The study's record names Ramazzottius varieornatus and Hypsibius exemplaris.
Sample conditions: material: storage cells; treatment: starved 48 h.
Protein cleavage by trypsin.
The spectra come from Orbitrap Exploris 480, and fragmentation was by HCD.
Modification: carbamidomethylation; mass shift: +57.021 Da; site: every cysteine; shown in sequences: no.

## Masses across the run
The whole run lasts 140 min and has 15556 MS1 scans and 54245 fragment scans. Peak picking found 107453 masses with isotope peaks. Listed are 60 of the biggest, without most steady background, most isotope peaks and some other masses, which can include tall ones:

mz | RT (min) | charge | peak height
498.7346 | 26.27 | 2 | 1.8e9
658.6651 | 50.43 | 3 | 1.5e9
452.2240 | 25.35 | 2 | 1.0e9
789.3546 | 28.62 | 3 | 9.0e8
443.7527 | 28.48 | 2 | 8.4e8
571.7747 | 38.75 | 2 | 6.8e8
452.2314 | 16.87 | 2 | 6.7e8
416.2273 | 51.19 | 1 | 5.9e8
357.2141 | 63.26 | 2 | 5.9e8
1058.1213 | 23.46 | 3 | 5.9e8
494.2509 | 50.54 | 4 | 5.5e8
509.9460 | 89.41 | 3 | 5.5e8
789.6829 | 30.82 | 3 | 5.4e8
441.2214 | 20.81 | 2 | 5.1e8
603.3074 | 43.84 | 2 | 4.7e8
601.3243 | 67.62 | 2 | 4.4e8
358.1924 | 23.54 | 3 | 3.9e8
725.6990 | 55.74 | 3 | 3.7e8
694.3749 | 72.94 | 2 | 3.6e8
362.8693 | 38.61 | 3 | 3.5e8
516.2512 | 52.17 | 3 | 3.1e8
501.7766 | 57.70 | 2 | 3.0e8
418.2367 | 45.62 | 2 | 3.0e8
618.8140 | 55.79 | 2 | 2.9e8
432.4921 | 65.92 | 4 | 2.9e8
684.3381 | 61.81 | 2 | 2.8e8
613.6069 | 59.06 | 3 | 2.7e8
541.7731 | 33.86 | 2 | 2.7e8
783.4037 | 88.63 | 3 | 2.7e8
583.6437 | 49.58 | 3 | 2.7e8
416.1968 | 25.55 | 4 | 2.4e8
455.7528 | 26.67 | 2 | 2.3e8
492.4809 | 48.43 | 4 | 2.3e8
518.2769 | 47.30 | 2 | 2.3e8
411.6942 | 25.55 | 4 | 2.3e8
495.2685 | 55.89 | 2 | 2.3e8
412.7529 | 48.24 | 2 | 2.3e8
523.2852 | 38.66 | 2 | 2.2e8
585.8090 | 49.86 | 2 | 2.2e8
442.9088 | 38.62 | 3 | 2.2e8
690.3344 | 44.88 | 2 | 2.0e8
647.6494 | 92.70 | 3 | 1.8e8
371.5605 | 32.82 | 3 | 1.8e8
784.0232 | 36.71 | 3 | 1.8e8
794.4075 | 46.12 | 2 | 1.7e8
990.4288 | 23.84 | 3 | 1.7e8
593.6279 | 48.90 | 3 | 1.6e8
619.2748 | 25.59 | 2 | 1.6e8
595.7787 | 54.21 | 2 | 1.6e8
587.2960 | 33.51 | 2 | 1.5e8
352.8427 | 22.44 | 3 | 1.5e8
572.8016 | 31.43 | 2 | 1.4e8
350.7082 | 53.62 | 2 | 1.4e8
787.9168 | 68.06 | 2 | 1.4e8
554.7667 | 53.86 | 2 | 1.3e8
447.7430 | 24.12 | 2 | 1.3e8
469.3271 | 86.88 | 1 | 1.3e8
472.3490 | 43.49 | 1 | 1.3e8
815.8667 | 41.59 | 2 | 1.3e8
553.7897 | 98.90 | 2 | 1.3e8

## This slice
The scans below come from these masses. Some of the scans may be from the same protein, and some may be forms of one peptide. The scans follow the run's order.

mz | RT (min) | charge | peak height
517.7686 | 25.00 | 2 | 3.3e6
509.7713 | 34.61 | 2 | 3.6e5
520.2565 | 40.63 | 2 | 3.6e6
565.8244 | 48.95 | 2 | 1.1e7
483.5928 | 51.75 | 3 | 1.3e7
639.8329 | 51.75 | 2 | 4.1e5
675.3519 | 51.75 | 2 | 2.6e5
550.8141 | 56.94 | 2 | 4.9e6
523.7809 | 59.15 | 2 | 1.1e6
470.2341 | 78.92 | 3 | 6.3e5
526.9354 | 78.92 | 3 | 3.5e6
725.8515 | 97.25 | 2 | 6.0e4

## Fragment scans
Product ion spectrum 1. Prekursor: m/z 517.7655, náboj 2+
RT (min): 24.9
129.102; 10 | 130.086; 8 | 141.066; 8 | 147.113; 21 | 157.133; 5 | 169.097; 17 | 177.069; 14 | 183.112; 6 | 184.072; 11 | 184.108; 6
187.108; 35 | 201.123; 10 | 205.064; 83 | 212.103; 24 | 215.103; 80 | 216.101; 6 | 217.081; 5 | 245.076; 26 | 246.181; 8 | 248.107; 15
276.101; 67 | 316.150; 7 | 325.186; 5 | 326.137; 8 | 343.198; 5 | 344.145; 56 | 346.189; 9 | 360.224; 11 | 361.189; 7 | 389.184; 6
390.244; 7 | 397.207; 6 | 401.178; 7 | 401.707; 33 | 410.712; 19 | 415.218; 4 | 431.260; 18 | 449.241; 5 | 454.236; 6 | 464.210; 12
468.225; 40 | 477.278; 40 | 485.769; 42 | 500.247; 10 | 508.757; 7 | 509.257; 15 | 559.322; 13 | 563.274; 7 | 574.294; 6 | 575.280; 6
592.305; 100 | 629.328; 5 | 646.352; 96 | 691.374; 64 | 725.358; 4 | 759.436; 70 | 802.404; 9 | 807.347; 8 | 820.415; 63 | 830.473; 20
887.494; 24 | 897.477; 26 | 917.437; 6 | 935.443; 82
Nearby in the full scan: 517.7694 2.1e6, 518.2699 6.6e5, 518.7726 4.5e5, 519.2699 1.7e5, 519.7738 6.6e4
Peptide call: M[+15.9949]GAISQANVK
Match confidence: 90%
Source protein: transketolase (RvY_05085-1, A0A1D1V0K1)
Peak assignments:
147.113,y(1)
246.181,y(2)
360.224,y(3)
431.260,y(4)
559.322,y(5)
646.352,y(6)
759.436,y(7)
830.473,y(8)
887.494,y(9)
205.064,b(2)
276.101,b(3)
389.184,b(4)
129.102,y(1)-H2O
130.086,y(1)-NH3
343.198,y(3)-NH3
629.328,y(6)-NH3
141.066,b(2)-CH4SO
212.103,b(3)-CH4SO
325.186,b(4)-CH4SO
725.358,b(8)-CH4SO
177.069,a(2)
248.107,a(3)
361.189,a(4)
485.769,parent-CH4SO²⁺
509.257,parent-NH3²⁺
401.178,internal SQAN

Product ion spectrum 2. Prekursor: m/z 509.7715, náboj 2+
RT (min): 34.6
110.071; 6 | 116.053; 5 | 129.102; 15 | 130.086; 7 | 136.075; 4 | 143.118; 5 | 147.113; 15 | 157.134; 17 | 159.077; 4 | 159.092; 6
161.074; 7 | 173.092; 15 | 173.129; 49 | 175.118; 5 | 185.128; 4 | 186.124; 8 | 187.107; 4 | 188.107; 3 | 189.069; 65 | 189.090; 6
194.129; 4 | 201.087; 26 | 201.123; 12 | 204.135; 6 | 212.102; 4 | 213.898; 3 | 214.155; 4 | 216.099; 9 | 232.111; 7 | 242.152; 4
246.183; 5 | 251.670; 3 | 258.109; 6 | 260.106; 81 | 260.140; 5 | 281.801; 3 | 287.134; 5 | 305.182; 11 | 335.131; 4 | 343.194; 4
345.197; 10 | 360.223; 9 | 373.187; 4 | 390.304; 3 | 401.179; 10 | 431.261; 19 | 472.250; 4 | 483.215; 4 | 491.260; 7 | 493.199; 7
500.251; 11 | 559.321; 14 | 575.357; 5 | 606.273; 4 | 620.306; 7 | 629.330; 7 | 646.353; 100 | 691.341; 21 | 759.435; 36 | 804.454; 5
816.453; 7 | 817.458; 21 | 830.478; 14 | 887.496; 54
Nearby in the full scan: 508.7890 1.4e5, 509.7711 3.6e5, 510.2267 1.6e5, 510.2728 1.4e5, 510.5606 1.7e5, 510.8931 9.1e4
Against scan 1, this peptide measures about 15.99 Da lighter. Shared peaks include scan 1's y(2), y(3), y(4), y(5), y(6), y(7), y(8) and y(9). Moved by the same mass: that scan's b(3) to 260.106, b(4) to 373.187.
Peptide call: MGAISQANVK
Match confidence: 99%
Source protein: transketolase (RvY_05085-1, A0A1D1V0K1)
Peak assignments:
147.113,y(1)
246.183,y(2)
360.223,y(3)
431.261,y(4)
559.321,y(5)
646.353,y(6)
759.435,y(7)
830.478,y(8)
887.496,y(9)
189.069,b(2)
260.106,b(3)
373.187,b(4)
129.102,y(1)-H2O
130.086,y(1)-NH3
343.194,y(3)-NH3
629.330,y(6)-NH3
161.074,a(2)
232.111,a(3)
345.197,a(4)
157.134,internal AI-CO
173.129,internal IS-CO
185.128,internal AI
201.123,internal IS
216.099,internal SQ
242.152,internal GAI
287.134,internal SQA
401.179,internal SQAN

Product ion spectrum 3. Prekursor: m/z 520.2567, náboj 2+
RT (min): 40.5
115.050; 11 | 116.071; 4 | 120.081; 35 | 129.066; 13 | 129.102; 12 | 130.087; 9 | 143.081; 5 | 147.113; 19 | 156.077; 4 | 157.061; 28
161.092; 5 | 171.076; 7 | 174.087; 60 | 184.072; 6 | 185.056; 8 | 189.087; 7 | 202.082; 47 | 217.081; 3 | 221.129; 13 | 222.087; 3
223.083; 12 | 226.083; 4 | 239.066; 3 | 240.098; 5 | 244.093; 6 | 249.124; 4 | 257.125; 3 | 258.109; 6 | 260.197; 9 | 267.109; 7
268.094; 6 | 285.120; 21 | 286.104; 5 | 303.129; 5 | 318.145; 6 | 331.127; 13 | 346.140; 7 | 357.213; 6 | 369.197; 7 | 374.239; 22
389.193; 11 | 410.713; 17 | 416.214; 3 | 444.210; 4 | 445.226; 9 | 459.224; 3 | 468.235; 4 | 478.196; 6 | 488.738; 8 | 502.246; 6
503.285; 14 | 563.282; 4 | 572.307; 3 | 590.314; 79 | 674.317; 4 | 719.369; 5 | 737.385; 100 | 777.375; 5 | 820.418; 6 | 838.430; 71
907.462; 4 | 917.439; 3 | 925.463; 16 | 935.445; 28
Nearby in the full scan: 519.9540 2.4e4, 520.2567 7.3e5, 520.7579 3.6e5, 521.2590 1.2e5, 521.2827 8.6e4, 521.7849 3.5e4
Peptide call: NSTFSENLK
Match confidence: 99%
Source protein: transketolase (RvY_05085-1, A0A1D1V0K1)
Peak assignments:
147.113,y(1)
260.197,y(2)
374.239,y(3)
503.285,y(4)
590.314,y(5)
737.385,y(6)
369.197,y(6)²⁺
838.430,y(7)
925.463,y(8)
202.082,b(2)
303.129,b(3)
129.102,y(1)-H2O
130.087,y(1)-NH3
357.213,y(3)-NH3
572.307,y(5)-H2O
719.369,y(6)-H2O
820.418,y(7)-H2O
410.713,y(7)-H2O²⁺
184.072,b(2)-H2O
185.056,b(2)-NH3
285.120,b(3)-H2O
286.104,b(3)-NH3
174.087,a(2)
161.092,internal ST-CO
171.076,internal ST-H2O
189.087,internal ST
217.081,internal SE
221.129,internal TF-CO
226.083,internal EN-H2O
244.093,internal EN
249.124,internal TF
331.127,internal SEN
444.210,internal SENL
478.196,internal FSEN
120.081,imm(F)

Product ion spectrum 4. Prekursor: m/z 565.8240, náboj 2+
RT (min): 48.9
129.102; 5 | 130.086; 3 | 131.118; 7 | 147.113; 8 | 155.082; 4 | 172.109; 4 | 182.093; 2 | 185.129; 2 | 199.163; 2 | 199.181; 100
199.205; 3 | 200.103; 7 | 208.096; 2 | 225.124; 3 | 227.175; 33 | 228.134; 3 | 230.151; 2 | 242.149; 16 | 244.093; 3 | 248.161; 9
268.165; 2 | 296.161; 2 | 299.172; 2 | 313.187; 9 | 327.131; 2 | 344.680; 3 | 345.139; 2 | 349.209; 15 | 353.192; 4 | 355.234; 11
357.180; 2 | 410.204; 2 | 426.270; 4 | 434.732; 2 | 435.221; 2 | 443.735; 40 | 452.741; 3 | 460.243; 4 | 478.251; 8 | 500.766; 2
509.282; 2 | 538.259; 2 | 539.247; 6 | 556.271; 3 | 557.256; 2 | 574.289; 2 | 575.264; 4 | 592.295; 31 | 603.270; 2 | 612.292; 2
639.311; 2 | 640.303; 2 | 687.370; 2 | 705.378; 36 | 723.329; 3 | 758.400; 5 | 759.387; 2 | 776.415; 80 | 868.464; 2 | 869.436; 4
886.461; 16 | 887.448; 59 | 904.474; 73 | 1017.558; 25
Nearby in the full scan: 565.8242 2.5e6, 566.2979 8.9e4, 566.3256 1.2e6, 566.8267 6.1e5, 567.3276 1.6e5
Peptide call: ILQALNETTK
Match confidence: 99%
Source protein: transketolase (RvY_05085-1, A0A1D1V0K1)
Peak assignments:
147.113,y(1)
248.161,y(2)
349.209,y(3)
478.251,y(4)
592.295,y(5)
705.378,y(6)
353.192,y(6)²⁺
776.415,y(7)
904.474,y(8)
452.741,y(8)²⁺
1017.558,y(9)
509.282,y(9)²⁺
227.175,b(2)
355.234,b(3)
426.270,b(4)
129.102,y(1)-H2O
130.086,y(1)-NH3
230.151,y(2)-H2O
460.243,y(4)-H2O
574.289,y(5)-H2O
575.264,y(5)-NH3
687.370,y(6)-H2O
344.680,y(6)-NH3²⁺
758.400,y(7)-H2O
759.387,y(7)-NH3
886.461,y(8)-H2O
887.448,y(8)-NH3
443.735,y(8)-H2O²⁺
500.766,y(9)-NH3²⁺
199.181,a(2)
172.109,internal QA-CO
185.129,internal AL
200.103,internal QA
228.134,internal LN
242.149,internal LQ
244.093,internal NE
299.172,internal ALN
313.187,internal LQA
327.131,internal NET-H2O
345.139,internal NET
357.180,internal LNE

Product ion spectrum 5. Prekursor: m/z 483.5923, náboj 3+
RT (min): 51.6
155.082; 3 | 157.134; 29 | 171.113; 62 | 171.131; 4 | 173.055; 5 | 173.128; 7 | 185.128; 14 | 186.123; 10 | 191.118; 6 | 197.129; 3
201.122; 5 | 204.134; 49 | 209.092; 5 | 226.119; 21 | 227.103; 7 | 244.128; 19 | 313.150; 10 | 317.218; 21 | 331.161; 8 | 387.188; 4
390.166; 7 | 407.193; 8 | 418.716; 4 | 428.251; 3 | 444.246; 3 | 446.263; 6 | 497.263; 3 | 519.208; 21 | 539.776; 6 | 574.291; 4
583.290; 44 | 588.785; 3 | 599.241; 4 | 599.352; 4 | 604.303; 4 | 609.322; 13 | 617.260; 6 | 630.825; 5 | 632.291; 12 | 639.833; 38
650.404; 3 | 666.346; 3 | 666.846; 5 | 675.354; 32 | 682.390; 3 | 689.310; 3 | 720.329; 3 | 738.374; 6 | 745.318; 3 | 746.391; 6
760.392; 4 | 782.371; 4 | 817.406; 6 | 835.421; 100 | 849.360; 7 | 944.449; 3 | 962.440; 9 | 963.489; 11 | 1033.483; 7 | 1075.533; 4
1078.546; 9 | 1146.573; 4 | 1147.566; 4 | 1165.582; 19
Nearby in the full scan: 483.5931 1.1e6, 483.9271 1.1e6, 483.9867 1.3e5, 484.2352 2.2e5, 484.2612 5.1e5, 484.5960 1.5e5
Peptide call: VALSDKPEYEIGK
Match confidence: 99%
Source protein: transketolase (RvY_05085-1, A0A1D1V0K1)
Peak assignments:
204.134,y(2)
317.218,y(3)
446.263,y(4)
609.322,y(5)
738.374,y(6)
835.421,y(7)
1078.546,y(9)
539.776,y(9)²⁺
1165.582,y(10)
583.290,y(10)²⁺
639.833,y(11)²⁺
675.354,y(12)²⁺
171.113,b(2)
186.123,y(2)-H2O
428.251,y(4)-H2O
817.406,y(7)-H2O
1147.566,y(10)-H2O
574.291,y(10)-H2O²⁺
630.825,y(11)-H2O²⁺
666.346,y(12)-H2O²⁺
666.846,y(12)-NH3²⁺
157.134,internal AL-CO
173.128,internal LS-CO
185.128,internal AL
201.122,internal LS
209.092,internal PE-H2O
227.103,internal PE
244.128,internal DK
313.150,internal SDK-H2O
331.161,internal SDK
387.188,internal ALSD
390.166,internal PEY
444.246,internal LSDK
519.208,internal PEYE
632.291,internal PEYEI
689.310,internal PEYEIG

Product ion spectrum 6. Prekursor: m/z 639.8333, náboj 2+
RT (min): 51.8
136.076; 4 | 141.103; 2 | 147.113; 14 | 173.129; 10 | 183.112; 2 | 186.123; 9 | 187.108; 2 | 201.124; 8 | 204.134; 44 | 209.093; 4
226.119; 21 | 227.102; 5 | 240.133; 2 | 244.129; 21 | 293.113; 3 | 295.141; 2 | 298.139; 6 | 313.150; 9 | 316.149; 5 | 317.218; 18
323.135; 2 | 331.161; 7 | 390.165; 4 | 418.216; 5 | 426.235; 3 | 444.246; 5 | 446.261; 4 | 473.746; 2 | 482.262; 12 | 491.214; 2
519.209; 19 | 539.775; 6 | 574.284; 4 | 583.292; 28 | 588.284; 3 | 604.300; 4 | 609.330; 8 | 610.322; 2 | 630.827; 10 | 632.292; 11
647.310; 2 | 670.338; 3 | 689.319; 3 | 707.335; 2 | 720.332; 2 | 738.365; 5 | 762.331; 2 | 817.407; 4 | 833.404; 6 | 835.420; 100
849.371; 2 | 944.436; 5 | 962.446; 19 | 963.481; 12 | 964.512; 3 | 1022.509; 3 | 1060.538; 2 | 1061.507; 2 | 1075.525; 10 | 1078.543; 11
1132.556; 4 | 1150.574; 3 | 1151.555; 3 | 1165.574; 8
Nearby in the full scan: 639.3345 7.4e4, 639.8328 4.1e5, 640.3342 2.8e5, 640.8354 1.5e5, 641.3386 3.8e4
Against scan 5, the neutral mass is about 170.10 Da lighter. The two peak together, so the shorter may have broken off the longer in the ion source. Recurring here: scan 5's y(4), y(5), y(6), y(7), y(9), y(9)²⁺, y(10) and y(10)²⁺.
Peptide call: LSDKPEYEIGK
Match confidence: 99%
Source protein: transketolase (RvY_05085-1, A0A1D1V0K1)
Peak assignments:
147.113,y(1)
204.134,y(2)
317.218,y(3)
446.261,y(4)
609.330,y(5)
738.365,y(6)
835.420,y(7)
418.216,y(7)²⁺
482.262,y(8)²⁺
1078.543,y(9)
539.775,y(9)²⁺
1165.574,y(10)
583.292,y(10)²⁺
201.124,b(2)
316.149,b(3)
444.246,b(4)
670.338,b(6)
833.404,b(7)
962.446,b(8)
1075.525,b(9)
1132.556,b(10)
186.123,y(2)-H2O
187.108,y(2)-NH3
817.407,y(7)-H2O
473.746,y(8)-NH3²⁺
1060.538,y(9)-H2O
1061.507,y(9)-NH3
574.284,y(10)-H2O²⁺
183.112,b(2)-H2O
298.139,b(3)-H2O
426.235,b(4)-H2O
944.436,b(8)-H2O
173.129,a(2)
630.827,parent-H2O²⁺
209.093,internal PE-H2O
227.102,internal PE
244.129,internal DK
293.113,internal EY
313.150,internal SDK-H2O
331.161,internal SDK
390.165,internal PEY
519.209,internal PEYE
632.292,internal PEYEI
689.319,internal PEYEIG
136.076,imm(Y)

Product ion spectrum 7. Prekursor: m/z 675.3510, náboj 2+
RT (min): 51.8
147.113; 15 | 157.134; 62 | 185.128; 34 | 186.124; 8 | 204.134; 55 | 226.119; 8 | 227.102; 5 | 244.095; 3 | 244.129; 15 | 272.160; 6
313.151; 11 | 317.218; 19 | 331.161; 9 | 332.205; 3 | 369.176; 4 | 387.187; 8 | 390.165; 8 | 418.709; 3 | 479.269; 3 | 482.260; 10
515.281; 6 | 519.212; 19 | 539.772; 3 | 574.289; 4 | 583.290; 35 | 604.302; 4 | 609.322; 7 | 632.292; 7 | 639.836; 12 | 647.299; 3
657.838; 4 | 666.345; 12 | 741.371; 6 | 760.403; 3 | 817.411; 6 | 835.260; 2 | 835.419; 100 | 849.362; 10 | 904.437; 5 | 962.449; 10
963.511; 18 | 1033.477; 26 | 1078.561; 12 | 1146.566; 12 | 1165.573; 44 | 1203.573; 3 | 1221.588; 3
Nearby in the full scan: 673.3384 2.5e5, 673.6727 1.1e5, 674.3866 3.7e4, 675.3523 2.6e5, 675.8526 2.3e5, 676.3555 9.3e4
Compared with scan 6, the neutral mass is about 71.04 Da heavier. The two peak together, so the shorter may have broken off the longer in the ion source. The peaks in common include that scan's y(2), y(3), y(5), y(7), y(8)²⁺, y(9)²⁺, y(10) and y(10)²⁺. Shifted by that mass: that scan's b(2) to 272.160 (b(3) here), b(3) to 387.187 (b(4) here), b(4) to 515.281 (b(5) here), b(6) to 741.371 (b(7) here), b(7) to 904.437 (b(8) here).
Peptide call: ALSDKPEYEIGK
Match confidence: 99%
Source protein: transketolase (RvY_05085-1, A0A1D1V0K1)
Peak assignments:
147.113,y(1)
204.134,y(2)
317.218,y(3)
609.322,y(5)
835.419,y(7)
963.511,y(8)
482.260,y(8)²⁺
539.772,y(9)²⁺
1165.573,y(10)
583.290,y(10)²⁺
639.836,y(11)²⁺
185.128,b(2)
272.160,b(3)
387.187,b(4)
515.281,b(5)
741.371,b(7)
904.437,b(8)
1033.477,b(9)
1146.566,b(10)
1203.573,b(11)
186.124,y(2)-H2O
817.411,y(7)-H2O
574.289,y(10)-H2O²⁺
369.176,b(4)-H2O
157.134,a(2)
666.345,parent-H2O²⁺
227.102,internal PE
244.129,internal DK
313.151,internal SDK-H2O
331.161,internal SDK
390.165,internal PEY
632.292,internal PEYEI

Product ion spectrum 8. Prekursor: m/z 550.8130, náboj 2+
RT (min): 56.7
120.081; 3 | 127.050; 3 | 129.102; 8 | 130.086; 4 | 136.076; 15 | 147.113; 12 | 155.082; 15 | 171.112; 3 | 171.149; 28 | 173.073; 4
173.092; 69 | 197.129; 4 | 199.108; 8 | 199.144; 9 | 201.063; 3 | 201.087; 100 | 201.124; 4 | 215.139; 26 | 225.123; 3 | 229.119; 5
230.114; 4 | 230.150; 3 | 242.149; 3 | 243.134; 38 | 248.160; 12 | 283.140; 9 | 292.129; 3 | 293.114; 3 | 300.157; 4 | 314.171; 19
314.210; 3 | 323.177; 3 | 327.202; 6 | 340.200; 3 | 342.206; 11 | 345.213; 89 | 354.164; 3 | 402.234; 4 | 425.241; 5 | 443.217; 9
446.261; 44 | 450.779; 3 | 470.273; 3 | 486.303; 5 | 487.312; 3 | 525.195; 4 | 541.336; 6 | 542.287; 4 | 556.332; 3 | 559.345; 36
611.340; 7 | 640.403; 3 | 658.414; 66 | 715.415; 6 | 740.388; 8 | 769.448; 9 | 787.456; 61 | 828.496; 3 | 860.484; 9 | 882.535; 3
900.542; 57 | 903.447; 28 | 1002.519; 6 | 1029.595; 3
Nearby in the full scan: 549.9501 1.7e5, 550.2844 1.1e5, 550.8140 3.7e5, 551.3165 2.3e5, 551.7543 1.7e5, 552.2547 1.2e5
Peptide call: AELEVITPTK
Match confidence: 99%
Source protein: transketolase (RvY_05085-1, A0A1D1V0K1)
Peak assignments:
147.113,y(1)
248.160,y(2)
345.213,y(3)
446.261,y(4)
559.345,y(5)
658.414,y(6)
787.456,y(7)
900.542,y(8)
450.779,y(8)²⁺
201.087,b(2)
314.171,b(3)
443.217,b(4)
542.287,b(5)
129.102,y(1)-H2O
130.086,y(1)-NH3
230.150,y(2)-H2O
327.202,y(3)-H2O
541.336,y(5)-H2O
640.403,y(6)-H2O
769.448,y(7)-H2O
882.535,y(8)-H2O
173.092,a(2)
171.112,internal TP-CO
197.129,internal IT-H2O
199.108,internal TP
201.124,internal EV-CO
215.139,internal IT
225.123,internal EL-H2O
229.119,internal EV
243.134,internal EL
300.157,internal TPT
314.210,internal VIT

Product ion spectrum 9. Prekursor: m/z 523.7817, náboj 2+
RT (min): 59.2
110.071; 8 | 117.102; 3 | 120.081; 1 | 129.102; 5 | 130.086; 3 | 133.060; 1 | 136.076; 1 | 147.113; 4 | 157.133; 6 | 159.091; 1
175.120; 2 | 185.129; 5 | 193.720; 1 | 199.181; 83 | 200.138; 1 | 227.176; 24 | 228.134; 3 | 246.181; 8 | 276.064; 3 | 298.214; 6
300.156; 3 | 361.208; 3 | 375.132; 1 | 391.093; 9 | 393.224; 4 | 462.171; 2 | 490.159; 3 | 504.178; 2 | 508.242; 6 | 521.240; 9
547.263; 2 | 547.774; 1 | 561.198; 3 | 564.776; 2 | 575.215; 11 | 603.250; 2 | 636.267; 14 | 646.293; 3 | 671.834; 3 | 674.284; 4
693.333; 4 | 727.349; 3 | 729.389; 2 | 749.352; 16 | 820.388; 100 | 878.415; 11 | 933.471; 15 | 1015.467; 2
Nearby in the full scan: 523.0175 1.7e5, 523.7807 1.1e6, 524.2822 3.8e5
Peptide call: IIALDCDVK
Match confidence: 99%
Source protein: transketolase (RvY_05085-1, A0A1D1V0K1)
Peak assignments:
147.113,y(1)
246.181,y(2)
361.208,y(3)
521.240,y(4)
636.267,y(5)
749.352,y(6)
820.388,y(7)
933.471,y(8)
227.176,b(2)
298.214,b(3)
129.102,y(1)-H2O
130.086,y(1)-NH3
199.181,a(2)
157.133,internal IA-CO
185.129,internal IA
276.064,internal DC
300.156,internal ALD
375.132,internal CDV
391.093,internal DCD
490.159,internal DCDV
504.178,internal LDCD

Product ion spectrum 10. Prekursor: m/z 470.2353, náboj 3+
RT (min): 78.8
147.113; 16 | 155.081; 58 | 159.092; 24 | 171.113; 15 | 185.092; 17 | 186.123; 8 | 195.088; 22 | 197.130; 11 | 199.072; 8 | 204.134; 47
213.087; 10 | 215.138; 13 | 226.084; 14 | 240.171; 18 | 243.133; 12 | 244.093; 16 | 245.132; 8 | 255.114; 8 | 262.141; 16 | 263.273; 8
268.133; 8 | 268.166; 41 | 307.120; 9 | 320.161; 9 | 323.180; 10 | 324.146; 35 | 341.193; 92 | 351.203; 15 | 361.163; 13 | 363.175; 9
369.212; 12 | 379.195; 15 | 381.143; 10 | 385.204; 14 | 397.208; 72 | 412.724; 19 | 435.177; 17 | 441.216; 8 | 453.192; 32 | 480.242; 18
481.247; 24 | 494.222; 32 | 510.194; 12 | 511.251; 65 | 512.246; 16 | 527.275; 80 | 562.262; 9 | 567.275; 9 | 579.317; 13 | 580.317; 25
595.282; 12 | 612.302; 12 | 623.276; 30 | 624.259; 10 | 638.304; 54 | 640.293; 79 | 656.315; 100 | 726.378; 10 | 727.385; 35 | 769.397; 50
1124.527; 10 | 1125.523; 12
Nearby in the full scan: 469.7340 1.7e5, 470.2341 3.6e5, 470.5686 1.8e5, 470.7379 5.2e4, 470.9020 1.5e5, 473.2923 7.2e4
Peptide call: PGIENELEWHGK
Match confidence: 99%
Source protein: transketolase (RvY_05085-1, A0A1D1V0K1)
Peak assignments:
147.113,y(1)
204.134,y(2)
341.193,y(3)
527.275,y(4)
656.315,y(5)
769.397,y(6)
385.204,y(6)²⁺
155.081,b(2)
268.166,b(3)
397.208,b(4)
511.251,b(5)
640.293,b(6)
186.123,y(2)-H2O
323.180,y(3)-H2O
638.304,y(5)-H2O
441.216,y(7)-NH3²⁺
562.262,y(9)-H2O²⁺
379.195,b(4)-H2O
494.222,b(5)-NH3
240.171,a(3)
369.212,a(4)
612.302,a(6)
171.113,internal GI
195.088,internal HG
215.138,internal IE-CO
226.084,internal EN-H2O
243.133,internal IE
244.093,internal EN
324.146,internal WH
435.177,internal EWH-H2O
453.192,internal EWH
159.092,imm(W)

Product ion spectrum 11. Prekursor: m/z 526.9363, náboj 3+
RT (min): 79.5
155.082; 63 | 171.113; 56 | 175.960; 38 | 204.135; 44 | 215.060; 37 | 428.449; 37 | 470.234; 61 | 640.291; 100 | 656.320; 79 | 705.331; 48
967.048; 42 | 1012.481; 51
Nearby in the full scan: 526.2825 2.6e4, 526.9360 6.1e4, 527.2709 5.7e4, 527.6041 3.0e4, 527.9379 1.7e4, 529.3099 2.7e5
Peptide call: GLPGIENELEWHGK
Match confidence: 90%
Source protein: transketolase (RvY_05085-1, A0A1D1V0K1)
Peak assignments:
204.135,y(2)
656.320,y(5)
1012.481,y(8)
470.234,y(12)³⁺
171.113,b(2)
640.291,internal PGIENE

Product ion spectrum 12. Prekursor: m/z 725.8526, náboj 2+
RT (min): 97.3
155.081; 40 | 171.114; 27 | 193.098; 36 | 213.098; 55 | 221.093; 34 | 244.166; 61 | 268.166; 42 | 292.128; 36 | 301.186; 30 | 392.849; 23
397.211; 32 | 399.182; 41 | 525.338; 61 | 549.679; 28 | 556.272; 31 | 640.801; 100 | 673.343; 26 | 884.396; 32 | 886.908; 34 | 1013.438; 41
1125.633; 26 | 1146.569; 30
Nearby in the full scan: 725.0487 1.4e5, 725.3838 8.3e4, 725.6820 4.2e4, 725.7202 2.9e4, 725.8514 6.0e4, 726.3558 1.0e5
Peptide call: GLPGIENELEWHG
Match confidence: 99%
Source protein: transketolase (RvY_05085-1, A0A1D1V0K1)
Peak assignments:
213.098,y(2)
399.182,y(3)
884.396,y(7)
1013.438,y(8)
640.801,y(11)²⁺
171.114,b(2)
268.166,b(3)
397.211,internal PGIE

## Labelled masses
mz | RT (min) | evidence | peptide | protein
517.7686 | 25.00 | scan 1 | M[+15.9949]GAISQANVK | transketolase (A0A1D1V0K1)
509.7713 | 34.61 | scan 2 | MGAISQANVK | transketolase (A0A1D1V0K1)
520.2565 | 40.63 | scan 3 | NSTFSENLK | transketolase (A0A1D1V0K1)
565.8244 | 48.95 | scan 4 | ILQALNETTK | transketolase (A0A1D1V0K1)
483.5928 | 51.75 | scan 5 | VALSDKPEYEIGK | transketolase (A0A1D1V0K1)
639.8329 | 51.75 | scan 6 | LSDKPEYEIGK | transketolase (A0A1D1V0K1)
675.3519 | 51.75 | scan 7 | ALSDKPEYEIGK | transketolase (A0A1D1V0K1)
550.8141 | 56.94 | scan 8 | AELEVITPTK | transketolase (A0A1D1V0K1)
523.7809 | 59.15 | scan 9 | IIALDCDVK | transketolase (A0A1D1V0K1)
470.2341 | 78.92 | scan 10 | PGIENELEWHGK | transketolase (A0A1D1V0K1)
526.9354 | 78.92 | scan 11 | GLPGIENELEWHGK | transketolase (A0A1D1V0K1)
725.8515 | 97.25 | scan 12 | GLPGIENELEWHG | transketolase (A0A1D1V0K1)

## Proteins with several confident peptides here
- Scans 1, 2, 3, 4, 5, 6, 7, 8, 9, 10, 11 and 12: 11 peptides of transketolase (RvY_05085-1, A0A1D1V0K1). These scans cover residues 256-269, 278-287, 302-324, 346-363 and 413-422 of its 638 residues.